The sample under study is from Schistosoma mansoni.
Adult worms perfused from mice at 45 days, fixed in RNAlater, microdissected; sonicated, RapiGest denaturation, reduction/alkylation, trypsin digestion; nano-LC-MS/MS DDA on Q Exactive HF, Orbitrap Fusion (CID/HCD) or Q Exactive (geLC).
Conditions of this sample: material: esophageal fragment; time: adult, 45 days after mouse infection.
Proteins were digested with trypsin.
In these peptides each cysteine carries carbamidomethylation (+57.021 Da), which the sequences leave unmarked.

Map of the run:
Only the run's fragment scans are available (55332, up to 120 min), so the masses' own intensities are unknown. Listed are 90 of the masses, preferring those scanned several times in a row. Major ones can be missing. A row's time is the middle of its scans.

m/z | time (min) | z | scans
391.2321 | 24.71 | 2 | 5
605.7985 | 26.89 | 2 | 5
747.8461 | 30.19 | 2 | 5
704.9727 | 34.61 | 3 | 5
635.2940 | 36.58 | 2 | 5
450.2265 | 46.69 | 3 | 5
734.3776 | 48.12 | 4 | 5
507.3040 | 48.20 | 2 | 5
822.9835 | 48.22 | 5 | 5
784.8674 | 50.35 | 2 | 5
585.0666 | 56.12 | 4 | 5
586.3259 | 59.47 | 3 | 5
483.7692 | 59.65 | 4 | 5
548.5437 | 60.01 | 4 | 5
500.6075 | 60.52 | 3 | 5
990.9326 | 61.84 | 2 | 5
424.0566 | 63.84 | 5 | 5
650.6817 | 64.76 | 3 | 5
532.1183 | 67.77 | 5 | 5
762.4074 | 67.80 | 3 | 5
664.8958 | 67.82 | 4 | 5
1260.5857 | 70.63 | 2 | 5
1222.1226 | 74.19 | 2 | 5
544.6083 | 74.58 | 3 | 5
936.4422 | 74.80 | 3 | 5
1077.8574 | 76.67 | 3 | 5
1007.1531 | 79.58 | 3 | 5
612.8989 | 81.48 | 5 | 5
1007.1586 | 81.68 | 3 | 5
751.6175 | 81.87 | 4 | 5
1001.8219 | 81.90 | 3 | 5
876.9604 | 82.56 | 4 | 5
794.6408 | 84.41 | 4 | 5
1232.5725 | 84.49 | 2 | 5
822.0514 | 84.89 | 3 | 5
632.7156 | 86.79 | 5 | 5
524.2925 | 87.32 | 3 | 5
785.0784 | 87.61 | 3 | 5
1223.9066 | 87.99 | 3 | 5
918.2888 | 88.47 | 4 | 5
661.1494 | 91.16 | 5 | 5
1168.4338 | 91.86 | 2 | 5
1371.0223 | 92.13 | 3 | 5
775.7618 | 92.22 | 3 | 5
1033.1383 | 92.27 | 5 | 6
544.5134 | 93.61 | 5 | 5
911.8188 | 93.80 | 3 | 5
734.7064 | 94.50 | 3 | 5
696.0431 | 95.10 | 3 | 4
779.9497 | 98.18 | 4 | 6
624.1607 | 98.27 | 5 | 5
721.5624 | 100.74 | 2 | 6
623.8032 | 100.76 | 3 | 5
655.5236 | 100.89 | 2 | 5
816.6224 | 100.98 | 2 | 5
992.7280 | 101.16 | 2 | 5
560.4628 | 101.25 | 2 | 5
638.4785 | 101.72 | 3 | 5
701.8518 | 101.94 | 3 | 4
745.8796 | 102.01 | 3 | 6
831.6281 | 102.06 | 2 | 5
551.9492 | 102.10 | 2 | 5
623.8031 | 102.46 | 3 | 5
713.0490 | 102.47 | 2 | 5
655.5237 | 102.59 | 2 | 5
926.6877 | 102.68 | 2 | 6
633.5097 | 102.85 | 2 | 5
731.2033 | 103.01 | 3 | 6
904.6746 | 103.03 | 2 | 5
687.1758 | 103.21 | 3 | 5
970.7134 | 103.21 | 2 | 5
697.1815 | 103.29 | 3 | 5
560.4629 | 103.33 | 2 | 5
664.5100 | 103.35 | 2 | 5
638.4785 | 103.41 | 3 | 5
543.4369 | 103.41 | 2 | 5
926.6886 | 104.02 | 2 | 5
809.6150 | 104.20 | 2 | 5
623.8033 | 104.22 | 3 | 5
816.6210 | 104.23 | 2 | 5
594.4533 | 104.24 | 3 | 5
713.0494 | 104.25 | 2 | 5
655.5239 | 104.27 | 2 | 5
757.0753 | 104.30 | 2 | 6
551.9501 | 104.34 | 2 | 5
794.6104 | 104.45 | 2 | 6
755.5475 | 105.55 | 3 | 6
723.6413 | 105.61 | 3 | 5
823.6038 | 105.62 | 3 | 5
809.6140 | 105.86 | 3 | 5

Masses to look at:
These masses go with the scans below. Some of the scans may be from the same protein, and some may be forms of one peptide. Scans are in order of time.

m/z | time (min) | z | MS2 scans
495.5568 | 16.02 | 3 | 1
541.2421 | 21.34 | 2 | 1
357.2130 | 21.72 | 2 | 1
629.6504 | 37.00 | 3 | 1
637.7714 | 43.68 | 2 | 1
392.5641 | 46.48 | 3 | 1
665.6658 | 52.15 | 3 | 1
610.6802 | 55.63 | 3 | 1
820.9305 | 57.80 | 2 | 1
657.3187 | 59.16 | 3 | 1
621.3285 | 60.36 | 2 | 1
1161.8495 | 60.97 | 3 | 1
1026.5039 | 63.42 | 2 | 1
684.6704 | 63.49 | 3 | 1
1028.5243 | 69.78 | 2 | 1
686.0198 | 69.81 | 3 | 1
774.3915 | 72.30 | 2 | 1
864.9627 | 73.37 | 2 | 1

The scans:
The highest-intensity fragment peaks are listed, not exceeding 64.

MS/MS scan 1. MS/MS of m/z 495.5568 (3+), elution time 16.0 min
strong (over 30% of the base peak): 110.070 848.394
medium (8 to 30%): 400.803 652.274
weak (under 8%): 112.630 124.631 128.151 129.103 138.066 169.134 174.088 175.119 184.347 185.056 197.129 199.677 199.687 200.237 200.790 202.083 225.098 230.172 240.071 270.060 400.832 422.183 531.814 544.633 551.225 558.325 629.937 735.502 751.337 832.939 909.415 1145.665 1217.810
Candidate: NSNPSHPVTESCR, probability 99%
Source protein: Phospholipid-transporting ATPase (A0A5K4EK18)
Fragment matches: 175.12 = y1+, 422.18 = y3+, 551.23 = y4+, 652.27 = y5+, 751.34 = y6+, 848.39 = y7+, 202.08 = b2+, 185.06 = b2-NH3+, 174.09 = a2+, 169.13 = int(PV-CO), 197.13 = int(PV), 225.10 = int(SH), 110.07 = imm(H)

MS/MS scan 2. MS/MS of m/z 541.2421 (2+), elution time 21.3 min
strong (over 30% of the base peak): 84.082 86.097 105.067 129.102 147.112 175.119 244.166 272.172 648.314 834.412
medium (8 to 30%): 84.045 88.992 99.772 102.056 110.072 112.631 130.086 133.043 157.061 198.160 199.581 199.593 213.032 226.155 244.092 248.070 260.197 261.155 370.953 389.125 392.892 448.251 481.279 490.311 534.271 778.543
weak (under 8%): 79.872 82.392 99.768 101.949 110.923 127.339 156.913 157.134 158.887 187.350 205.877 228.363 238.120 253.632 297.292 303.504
Candidate: SCSVNNCLK, probability 99%
Source protein: Phospholipid-transporting ATPase (A0A5K4EK18)
Fragment matches: 147.11 = y1+, 260.20 = y2+, 534.27 = y4+, 648.31 = y5+, 834.41 = y7+, 248.07 = b2+, 129.10 = y1-H2O+, 130.09 = y1-NH3+, 389.13 = int(NNC), 84.08 = imm(K-NH3), 86.10 = imm(L/I), 133.04 = imm(C(cam))

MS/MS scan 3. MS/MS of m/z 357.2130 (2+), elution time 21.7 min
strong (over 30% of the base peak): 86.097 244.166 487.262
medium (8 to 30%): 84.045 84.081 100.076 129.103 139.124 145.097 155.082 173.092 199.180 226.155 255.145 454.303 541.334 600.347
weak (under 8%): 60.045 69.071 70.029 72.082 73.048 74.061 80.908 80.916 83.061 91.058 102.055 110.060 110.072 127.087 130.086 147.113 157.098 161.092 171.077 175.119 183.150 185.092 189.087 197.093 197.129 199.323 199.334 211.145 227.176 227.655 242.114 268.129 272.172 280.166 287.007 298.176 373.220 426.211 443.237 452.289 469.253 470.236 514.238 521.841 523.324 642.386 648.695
Candidate: ATSPIPK, probability 99%
Source protein: Cytochrome c oxidase subunit 6A1, mitochondrial (G4VFB1)
Fragment matches: 147.11 = y1+, 244.17 = y2+, 454.30 = y4+, 227.66 = y4++, 541.33 = y5+, 642.39 = y6+, 173.09 = b2+, 129.10 = y1-H2O+, 130.09 = y1-NH3+, 226.16 = y2-H2O+, 523.32 = y5-H2O+, 155.08 = b2-H2O+, 242.11 = b3-H2O+, 145.10 = a2+, 157.10 = int(SP-CO), 161.09 = int(TS-CO), 171.08 = int(TS-H2O), 183.15 = int(PI-CO), 185.09 = int(SP), 189.09 = int(TS), 211.15 = int(PI), 280.17 = int(SPI-H2O), 298.18 = int(SPI), 60.05 = imm(S), 74.06 = imm(T), 84.08 = imm(K-NH3), 86.10 = imm(L/I)

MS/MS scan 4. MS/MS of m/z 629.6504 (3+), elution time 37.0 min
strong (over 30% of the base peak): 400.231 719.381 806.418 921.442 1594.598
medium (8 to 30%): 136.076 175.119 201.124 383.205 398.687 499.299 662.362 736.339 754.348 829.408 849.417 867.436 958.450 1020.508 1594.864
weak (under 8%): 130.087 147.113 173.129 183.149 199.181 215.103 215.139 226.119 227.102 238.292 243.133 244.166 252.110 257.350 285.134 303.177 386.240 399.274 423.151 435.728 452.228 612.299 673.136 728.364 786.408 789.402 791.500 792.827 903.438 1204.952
Candidate: SLHNSQSLVDSGYVPQR, probability 99%
Source protein: FYVE_2 domain-containing protein (A0A5K4F1U4)
Fragment matches: 175.12 = y1+, 303.18 = y2+, 400.23 = y3+, 499.30 = y4+, 662.36 = y5+, 719.38 = y6+, 806.42 = y7+, 921.44 = y8+, 1020.51 = y9+, 201.12 = b2+, 452.23 = b4+, 754.35 = b7+, 867.44 = b8+, 383.21 = y3-NH3+, 903.44 = y8-H2O+, 736.34 = b7-H2O+, 849.42 = b8-H2O+, 173.13 = a2+, 215.10 = int(VD), 226.12 = int(PQ), 252.11 = int(HN), 423.15 = int(DSGY), 136.08 = imm(Y)

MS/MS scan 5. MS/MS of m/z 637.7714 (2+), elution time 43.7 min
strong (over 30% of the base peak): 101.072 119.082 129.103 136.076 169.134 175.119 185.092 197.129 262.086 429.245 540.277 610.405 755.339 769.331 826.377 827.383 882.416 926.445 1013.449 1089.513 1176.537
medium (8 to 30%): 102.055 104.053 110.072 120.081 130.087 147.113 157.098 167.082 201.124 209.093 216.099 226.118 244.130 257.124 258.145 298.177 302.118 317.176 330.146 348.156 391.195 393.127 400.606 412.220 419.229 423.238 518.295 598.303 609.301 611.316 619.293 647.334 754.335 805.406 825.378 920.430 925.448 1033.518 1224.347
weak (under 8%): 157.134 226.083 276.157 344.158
Candidate: TCMICADTFR, probability 99%
Source protein: Signal recognition particle 54 kDa protein (G4VKV4)
Fragment matches: 175.12 = y1+, 423.24 = y3+, 609.30 = y5+, 769.33 = y6+, 882.42 = y7+, 1013.45 = y8+, 262.09 = b2+, 393.13 = b3+, 104.05 = imm(M), 120.08 = imm(F)

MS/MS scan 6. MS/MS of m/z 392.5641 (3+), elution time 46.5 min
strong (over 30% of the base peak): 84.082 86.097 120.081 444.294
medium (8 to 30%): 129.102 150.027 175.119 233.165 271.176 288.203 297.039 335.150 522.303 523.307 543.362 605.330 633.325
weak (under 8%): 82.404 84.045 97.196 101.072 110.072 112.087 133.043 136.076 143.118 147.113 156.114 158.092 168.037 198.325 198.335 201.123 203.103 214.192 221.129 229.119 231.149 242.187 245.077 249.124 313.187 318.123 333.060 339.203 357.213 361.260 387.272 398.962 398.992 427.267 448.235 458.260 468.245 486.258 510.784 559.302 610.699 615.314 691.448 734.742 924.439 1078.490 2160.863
Candidate: KLDEFVGVIR, probability 99%
Source protein: Phospholipid-transporting ATPase (A0A5K4EK18)
Fragment matches: 175.12 = y1+, 288.20 = y2+, 387.27 = y3+, 444.29 = y4+, 543.36 = y5+, 242.19 = b2+, 357.21 = b3+, 486.26 = b4+, 633.33 = b5+, 158.09 = y1-NH3+, 271.18 = y2-NH3+, 427.27 = y4-NH3+, 339.20 = b3-H2O+, 468.25 = b4-H2O+, 615.31 = b5-H2O+, 214.19 = a2+, 458.26 = a4+, 605.33 = a5+, 201.12 = int(LD-CO), 229.12 = int(LD), 245.08 = int(DE), 84.05 = imm(E-H2O), 84.08 = imm(K-NH3), 86.10 = imm(L/I), 112.09 = imm(R-NH3), 120.08 = imm(F)

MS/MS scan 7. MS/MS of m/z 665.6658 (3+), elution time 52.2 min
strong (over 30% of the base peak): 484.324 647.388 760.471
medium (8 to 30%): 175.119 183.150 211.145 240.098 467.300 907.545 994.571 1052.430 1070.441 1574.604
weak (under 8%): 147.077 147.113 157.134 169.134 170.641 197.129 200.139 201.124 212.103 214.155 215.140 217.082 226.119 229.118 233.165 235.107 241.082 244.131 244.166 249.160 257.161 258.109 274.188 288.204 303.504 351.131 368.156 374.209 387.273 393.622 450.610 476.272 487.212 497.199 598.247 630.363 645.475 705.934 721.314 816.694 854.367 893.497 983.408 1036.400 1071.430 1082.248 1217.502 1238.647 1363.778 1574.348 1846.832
Candidate: unassigned

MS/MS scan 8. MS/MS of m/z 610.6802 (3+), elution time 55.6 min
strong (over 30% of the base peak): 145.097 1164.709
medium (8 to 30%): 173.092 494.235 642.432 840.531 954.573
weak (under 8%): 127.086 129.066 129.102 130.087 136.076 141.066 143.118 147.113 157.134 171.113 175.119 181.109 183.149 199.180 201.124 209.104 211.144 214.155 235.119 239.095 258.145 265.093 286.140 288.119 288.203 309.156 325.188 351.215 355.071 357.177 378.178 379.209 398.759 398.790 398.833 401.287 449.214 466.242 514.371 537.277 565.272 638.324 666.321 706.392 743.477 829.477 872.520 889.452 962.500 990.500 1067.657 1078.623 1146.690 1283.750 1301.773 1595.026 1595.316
Candidate: TADGIAHPLNPTQLILR, probability 99%
Source protein: Phospholipid-transporting ATPase (A0A5K4EK18)
Fragment matches: 175.12 = y1+, 288.20 = y2+, 401.29 = y3+, 514.37 = y4+, 642.43 = y5+, 743.48 = y6+, 840.53 = y7+, 954.57 = y8+, 1067.66 = y9+, 1164.71 = y10+, 1301.77 = y11+, 829.48 = y15++, 173.09 = b2+, 288.12 = b3+, 666.32 = b7+, 990.50 = b10+, 1146.69 = y10-H2O+, 1283.75 = y11-H2O+, 145.10 = a2+, 638.32 = a7+, 962.50 = a10+, 143.12 = int(GI-CO), 171.11 = int(GI), 181.11 = int(AH-CO), 183.15 = int(PL-CO), 209.10 = int(AH), 211.14 = int(PL), 235.12 = int(HP), 286.14 = int(DGI), 325.19 = int(PLN), 357.18 = int(ADGI), 379.21 = int(GIAH)

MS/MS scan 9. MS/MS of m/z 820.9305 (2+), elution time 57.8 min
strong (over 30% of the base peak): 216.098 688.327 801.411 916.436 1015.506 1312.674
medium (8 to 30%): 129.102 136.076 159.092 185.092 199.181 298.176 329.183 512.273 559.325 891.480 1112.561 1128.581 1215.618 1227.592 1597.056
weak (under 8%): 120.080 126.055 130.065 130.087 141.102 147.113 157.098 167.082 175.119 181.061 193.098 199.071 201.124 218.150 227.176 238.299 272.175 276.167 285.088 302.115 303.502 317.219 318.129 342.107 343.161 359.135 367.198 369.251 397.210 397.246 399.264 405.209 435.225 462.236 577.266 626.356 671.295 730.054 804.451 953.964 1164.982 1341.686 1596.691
Candidate: SQLPSLVDIPGEETR, probability 99%
Source protein: Isoleucine--tRNA ligase, cytoplasmic (A0A3Q0KEX5)
Fragment matches: 175.12 = y1+, 276.17 = y2+, 405.21 = y3+, 688.33 = y6+, 801.41 = y7+, 916.44 = y8+, 1015.51 = y9+, 1128.58 = y10+, 1215.62 = y11+, 1312.67 = y12+, 216.10 = b2+, 329.18 = b3+, 626.36 = b6+, 671.30 = y6-NH3+, 199.07 = b2-NH3+, 157.10 = int(PS-CO), 167.08 = int(PS-H2O), 185.09 = int(PS), 201.12 = int(SL), 298.18 = int(LPS), 397.21 = int(IPGE), 397.25 = int(PSLV), 512.27 = int(PSLVD)

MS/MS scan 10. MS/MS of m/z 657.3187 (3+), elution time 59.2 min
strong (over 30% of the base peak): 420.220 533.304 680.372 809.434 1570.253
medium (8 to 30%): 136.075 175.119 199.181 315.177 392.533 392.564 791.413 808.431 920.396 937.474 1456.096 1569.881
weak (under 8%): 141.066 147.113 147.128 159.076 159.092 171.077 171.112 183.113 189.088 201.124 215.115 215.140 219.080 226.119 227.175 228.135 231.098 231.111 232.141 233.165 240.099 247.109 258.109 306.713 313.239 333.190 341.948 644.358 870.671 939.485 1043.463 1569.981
Candidate: VKDMSTEELEQFISTGR, probability 90%
Source protein: Isoleucine--tRNA ligase, cytoplasmic (A0A3Q0KEX5)
Fragment matches: 175.12 = y1+, 232.14 = y2+, 333.19 = y3+, 420.22 = y4+, 533.30 = y5+, 680.37 = y6+, 808.43 = y7+, 937.47 = y8+, 920.40 = b8+, 215.12 = y2-NH3+, 315.18 = y3-H2O+, 141.07 = int(TG-H2O), 159.08 = int(TG), 171.08 = int(ST-H2O), 183.11 = int(IS-H2O), 189.09 = int(ST), 201.12 = int(IS), 219.08 = int(MS), 231.10 = int(TE), 240.10 = int(EQ-H2O), 258.11 = int(EQ)

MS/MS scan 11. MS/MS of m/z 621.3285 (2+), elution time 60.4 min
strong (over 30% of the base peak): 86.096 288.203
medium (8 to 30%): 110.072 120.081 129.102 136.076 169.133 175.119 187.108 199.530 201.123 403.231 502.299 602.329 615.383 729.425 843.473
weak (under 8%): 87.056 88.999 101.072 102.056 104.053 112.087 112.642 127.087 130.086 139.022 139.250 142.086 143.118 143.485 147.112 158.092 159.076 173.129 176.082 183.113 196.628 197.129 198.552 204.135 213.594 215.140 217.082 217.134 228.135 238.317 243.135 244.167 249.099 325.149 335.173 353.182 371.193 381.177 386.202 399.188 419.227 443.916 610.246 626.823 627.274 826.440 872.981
Candidate: (pyro)-QSSINNIVDIR, probability 99%
Source protein: Isoleucine--tRNA ligase, cytoplasmic (A0A3Q0KEX5)
Fragment matches: 175.12 = y1+, 288.20 = y2+, 403.23 = y3+, 502.30 = y4+, 615.38 = y5+, 729.43 = y6+, 843.47 = y7+, 399.19 = b4+, 627.27 = b6+, 158.09 = y1-NH3+, 386.20 = y3-NH3+, 826.44 = y7-NH3+, 381.18 = b4-H2O+, 610.25 = b6-NH3+, 371.19 = a4+, 173.13 = int(SI-CO), 183.11 = int(SI-H2O), 201.12 = int(SI), 228.14 = int(IN), 86.10 = imm(L/I), 87.06 = imm(N), 101.07 = imm(Q), 112.09 = imm(R-NH3)

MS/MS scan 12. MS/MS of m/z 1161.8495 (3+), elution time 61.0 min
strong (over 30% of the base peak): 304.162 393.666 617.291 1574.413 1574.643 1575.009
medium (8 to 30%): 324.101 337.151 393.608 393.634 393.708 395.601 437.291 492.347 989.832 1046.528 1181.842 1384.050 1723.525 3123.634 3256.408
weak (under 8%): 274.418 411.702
Candidate: YCQPQLYSGQWNELESHEENLNFPTDER, probability 60%
Source protein: Putative cationic amino acid transporter (G4VCI8), if the peptide is right
Fragment matches: 304.16 = y2+, 617.29 = y5+, 324.10 = b2+

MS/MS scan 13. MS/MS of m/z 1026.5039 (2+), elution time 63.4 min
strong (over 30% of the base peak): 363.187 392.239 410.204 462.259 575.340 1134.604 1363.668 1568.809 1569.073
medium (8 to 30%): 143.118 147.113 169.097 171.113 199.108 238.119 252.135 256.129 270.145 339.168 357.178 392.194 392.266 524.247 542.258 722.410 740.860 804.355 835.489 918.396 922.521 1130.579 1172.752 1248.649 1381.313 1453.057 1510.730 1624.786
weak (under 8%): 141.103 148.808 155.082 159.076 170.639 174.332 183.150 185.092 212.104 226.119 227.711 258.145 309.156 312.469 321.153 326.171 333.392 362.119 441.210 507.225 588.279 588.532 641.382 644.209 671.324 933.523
Candidate: TPASANFDNPDSLFLVSEK, probability 99%
Source protein: cystathionine beta-synthase (G4LXX5)
Fragment matches: 147.11 = y1+, 363.19 = y3+, 462.26 = y4+, 575.34 = y5+, 722.41 = y6+, 835.49 = y7+, 922.52 = y8+, 1134.60 = y10+, 1248.65 = y11+, 1363.67 = y12+, 1510.73 = y13+, 1624.79 = y14+, 199.11 = b2+, 270.15 = b3+, 357.18 = b4+, 542.26 = b6+, 804.36 = b8+, 918.40 = b9+, 258.15 = y2-H2O+, 252.14 = b3-H2O+, 339.17 = b4-H2O+, 410.20 = b5-H2O+, 524.25 = b6-H2O+, 171.11 = a2+, 141.10 = int(PA-CO), 159.08 = int(AS), 169.10 = int(PA), 212.10 = int(NP), 238.12 = int(PAS-H2O), 256.13 = int(PAS), 441.21 = int(PASAN), 588.28 = int(PASANF)

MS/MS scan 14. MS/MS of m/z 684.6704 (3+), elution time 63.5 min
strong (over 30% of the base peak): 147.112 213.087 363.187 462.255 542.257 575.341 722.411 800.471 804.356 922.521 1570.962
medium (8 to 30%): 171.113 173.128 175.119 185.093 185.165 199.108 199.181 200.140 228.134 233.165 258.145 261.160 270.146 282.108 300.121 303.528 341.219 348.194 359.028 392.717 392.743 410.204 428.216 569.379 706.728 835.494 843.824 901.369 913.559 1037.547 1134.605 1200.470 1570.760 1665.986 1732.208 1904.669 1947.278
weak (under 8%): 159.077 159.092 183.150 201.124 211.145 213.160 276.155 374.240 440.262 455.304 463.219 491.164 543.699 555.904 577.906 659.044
The same neutral mass as scan 13, in a different charge state and at about the same time. Recurring here: that scan's y1+, y3+, y4+, y5+, y6+, y7+, y8+ and y10+.
Candidate: TPASANFDNPDSLFLVSEK, probability 99%
Source protein: cystathionine beta-synthase (G4LXX5)
Fragment matches: 147.11 = y1+, 276.16 = y2+, 363.19 = y3+, 462.26 = y4+, 575.34 = y5+, 722.41 = y6+, 835.49 = y7+, 922.52 = y8+, 1037.55 = y9+, 1134.61 = y10+, 199.11 = b2+, 270.15 = b3+, 428.22 = b5+, 542.26 = b6+, 804.36 = b8+, 258.15 = y2-H2O+, 410.20 = b5-H2O+, 901.37 = b9-NH3+, 1200.47 = b12-NH3+, 171.11 = a2+, 159.08 = int(AS), 173.13 = int(SL-CO), 185.09 = int(PD-CO), 185.17 = int(LV-CO), 201.12 = int(SL), 213.09 = int(PD), 213.16 = int(LV), 233.17 = int(LF-CO), 261.16 = int(LF), 282.11 = int(PDS-H2O), 300.12 = int(PDS), 348.19 = int(SLF), 463.22 = int(DSLF)

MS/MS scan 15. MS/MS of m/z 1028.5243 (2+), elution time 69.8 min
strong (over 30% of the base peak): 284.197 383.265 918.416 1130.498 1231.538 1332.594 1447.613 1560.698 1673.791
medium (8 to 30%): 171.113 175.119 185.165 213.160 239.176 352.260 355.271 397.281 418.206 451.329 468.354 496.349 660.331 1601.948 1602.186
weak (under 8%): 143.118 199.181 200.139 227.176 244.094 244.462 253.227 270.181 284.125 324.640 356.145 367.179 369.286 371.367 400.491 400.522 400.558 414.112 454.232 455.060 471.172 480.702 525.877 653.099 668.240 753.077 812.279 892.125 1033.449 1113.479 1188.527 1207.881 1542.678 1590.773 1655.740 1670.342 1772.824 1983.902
Candidate: GLLVILDTTPDEELENER, probability 99%
Source protein: Isoleucine--tRNA ligase, cytoplasmic (A0A3Q0KEX5)
Fragment matches: 175.12 = y1+, 418.21 = y3+, 660.33 = y5+, 918.42 = y7+, 1033.45 = y8+, 1130.50 = y9+, 1231.54 = y10+, 1332.59 = y11+, 1447.61 = y12+, 1560.70 = y13+, 1673.79 = y14+, 171.11 = b2+, 284.20 = b3+, 383.27 = b4+, 496.35 = b5+, 1113.48 = y9-NH3+, 1542.68 = y13-H2O+, 143.12 = a2+, 355.27 = a4+, 468.35 = a5+, 185.17 = int(LV-CO), 199.18 = int(LL-CO), 213.16 = int(LV), 227.18 = int(LL), 244.09 = int(EN), 471.17 = int(PDEE)

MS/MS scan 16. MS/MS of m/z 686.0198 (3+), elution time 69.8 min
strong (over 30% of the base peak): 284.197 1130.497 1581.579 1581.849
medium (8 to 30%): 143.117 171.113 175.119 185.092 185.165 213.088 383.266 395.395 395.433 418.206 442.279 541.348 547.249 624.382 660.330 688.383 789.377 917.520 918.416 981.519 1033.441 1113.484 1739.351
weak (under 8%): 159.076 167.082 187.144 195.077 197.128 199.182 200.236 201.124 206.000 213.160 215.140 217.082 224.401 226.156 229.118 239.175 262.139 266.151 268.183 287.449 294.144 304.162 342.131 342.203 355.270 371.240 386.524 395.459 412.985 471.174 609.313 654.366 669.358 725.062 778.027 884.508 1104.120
The same neutral mass as scan 15, in a different charge state and at about the same time. The peaks in common include that scan's b3+, b4+, y1+, y3+, y5+, y7+, y8+ and y9+.
Candidate: GLLVILDTTPDEELENER, probability 99%
Source protein: Isoleucine--tRNA ligase, cytoplasmic (A0A3Q0KEX5)
Fragment matches: 175.12 = y1+, 304.16 = y2+, 418.21 = y3+, 547.25 = y4+, 660.33 = y5+, 789.38 = y6+, 918.42 = y7+, 1033.44 = y8+, 1130.50 = y9+, 171.11 = b2+, 284.20 = b3+, 383.27 = b4+, 143.12 = a2+, 355.27 = a4+, 185.09 = int(PD-CO), 185.17 = int(LV-CO), 201.12 = int(LD-CO), 213.09 = int(PD), 213.16 = int(LV), 217.08 = int(DT), 229.12 = int(LD), 342.13 = int(PDE), 342.20 = int(ILD), 471.17 = int(PDEE)

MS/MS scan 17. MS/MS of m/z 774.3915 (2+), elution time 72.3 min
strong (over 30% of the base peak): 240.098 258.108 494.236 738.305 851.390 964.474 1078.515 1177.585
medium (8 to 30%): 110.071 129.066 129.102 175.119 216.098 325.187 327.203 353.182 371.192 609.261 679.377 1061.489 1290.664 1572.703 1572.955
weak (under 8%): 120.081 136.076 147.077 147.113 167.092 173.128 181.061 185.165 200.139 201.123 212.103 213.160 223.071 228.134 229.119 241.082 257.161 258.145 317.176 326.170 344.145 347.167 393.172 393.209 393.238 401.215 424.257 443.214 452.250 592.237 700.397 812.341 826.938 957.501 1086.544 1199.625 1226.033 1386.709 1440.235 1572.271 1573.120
Candidate: EQLVNLIEDFGDR, probability 99%
Source protein: Phospholipid-transporting ATPase (A0A5K4EK18)
Fragment matches: 175.12 = y1+, 347.17 = y3+, 494.24 = y4+, 609.26 = y5+, 738.31 = y6+, 851.39 = y7+, 964.47 = y8+, 1078.52 = y9+, 1177.59 = y10+, 1290.66 = y11+, 258.11 = b2+, 371.19 = b3+, 592.24 = y5-NH3+, 1061.49 = y9-NH3+, 240.10 = b2-H2O+, 241.08 = b2-NH3+, 353.18 = b3-H2O+, 452.25 = b4-H2O+, 679.38 = b6-H2O+, 185.17 = int(LV-CO), 200.14 = int(NL-CO), 213.16 = int(LV), 228.13 = int(NL), 327.20 = int(LVN), 120.08 = imm(F)

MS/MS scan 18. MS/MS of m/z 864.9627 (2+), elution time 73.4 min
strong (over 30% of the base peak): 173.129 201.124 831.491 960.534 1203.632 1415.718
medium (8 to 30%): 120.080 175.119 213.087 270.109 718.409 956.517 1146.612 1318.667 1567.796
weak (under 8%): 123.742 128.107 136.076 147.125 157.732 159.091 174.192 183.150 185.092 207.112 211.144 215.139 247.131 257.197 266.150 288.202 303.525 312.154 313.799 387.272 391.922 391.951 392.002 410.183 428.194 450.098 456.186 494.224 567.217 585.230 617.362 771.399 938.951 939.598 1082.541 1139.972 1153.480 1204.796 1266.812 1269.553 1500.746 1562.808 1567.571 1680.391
Candidate: SILPDGWELTTEVIR, probability 99%
Source protein: Isoleucine--tRNA ligase, cytoplasmic (A0A3Q0KEX5)
Fragment matches: 175.12 = y1+, 288.20 = y2+, 387.27 = y3+, 617.36 = y5+, 718.41 = y6+, 831.49 = y7+, 960.53 = y8+, 1146.61 = y9+, 1203.63 = y10+, 1318.67 = y11+, 1415.72 = y12+, 201.12 = b2+, 173.13 = a2+, 183.15 = int(LP-CO), 185.09 = int(PD-CO), 211.14 = int(LP), 213.09 = int(PD), 215.14 = int(LT), 270.11 = int(PDG), 456.19 = int(PDGW), 585.23 = int(PDGWE), 159.09 = imm(W)

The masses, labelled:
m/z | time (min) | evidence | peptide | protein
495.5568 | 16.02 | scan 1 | NSNPSHPVTESCR | Phospholipid-transporting ATPase (A0A5K4EK18)
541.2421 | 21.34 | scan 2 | SCSVNNCLK | Phospholipid-transporting ATPase (A0A5K4EK18)
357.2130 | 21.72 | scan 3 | ATSPIPK | Cytochrome c oxidase subunit 6A1, mitochondrial (G4VFB1)
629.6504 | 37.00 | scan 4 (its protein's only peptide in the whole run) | SLHNSQSLVDSGYVPQR | FYVE_2 domain-containing protein (A0A5K4F1U4) (rests on one peptide)
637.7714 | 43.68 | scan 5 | TCMICADTFR | Signal recognition particle 54 kDa protein (G4VKV4)
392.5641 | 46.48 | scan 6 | KLDEFVGVIR | Phospholipid-transporting ATPase (A0A5K4EK18)
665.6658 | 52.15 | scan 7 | unlabelled | -
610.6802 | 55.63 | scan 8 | TADGIAHPLNPTQLILR | Phospholipid-transporting ATPase (A0A5K4EK18)
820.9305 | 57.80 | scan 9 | SQLPSLVDIPGEETR | Isoleucine--tRNA ligase, cytoplasmic (A0A3Q0KEX5)
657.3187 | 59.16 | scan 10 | VKDMSTEELEQFISTGR | Isoleucine--tRNA ligase, cytoplasmic (A0A3Q0KEX5)
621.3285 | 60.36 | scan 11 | (pyro)-QSSINNIVDIR | Isoleucine--tRNA ligase, cytoplasmic (A0A3Q0KEX5)
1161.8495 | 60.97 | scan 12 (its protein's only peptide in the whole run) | YCQPQLYSGQWNELESHEENLNFPTDER (uncertain) | Putative cationic amino acid transporter (G4VCI8), if the peptide is right (rests on one peptide)
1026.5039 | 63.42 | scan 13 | TPASANFDNPDSLFLVSEK | cystathionine beta-synthase (G4LXX5)
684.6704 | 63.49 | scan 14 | TPASANFDNPDSLFLVSEK | cystathionine beta-synthase (G4LXX5)
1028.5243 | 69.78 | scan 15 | GLLVILDTTPDEELENER | Isoleucine--tRNA ligase, cytoplasmic (A0A3Q0KEX5)
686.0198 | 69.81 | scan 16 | GLLVILDTTPDEELENER | Isoleucine--tRNA ligase, cytoplasmic (A0A3Q0KEX5)
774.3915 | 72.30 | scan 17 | EQLVNLIEDFGDR | Phospholipid-transporting ATPase (A0A5K4EK18)
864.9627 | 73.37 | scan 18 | SILPDGWELTTEVIR | Isoleucine--tRNA ligase, cytoplasmic (A0A3Q0KEX5)

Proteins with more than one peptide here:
- Scans 1, 2, 6, 8 and 17: 5 peptides of Phospholipid-transporting ATPase (A0A5K4EK18). These scans cover residues 20-32, 222-248, 770-782 and 964-972 of its 1233 residues.
- Scans 9, 10, 11, 15, 16 and 18: 5 peptides of Isoleucine--tRNA ligase, cytoplasmic (A0A3Q0KEX5). These scans cover residues 14-28, 944-960, 1030-1047, 1109-1119 and 1124-1138 of its 1267 residues.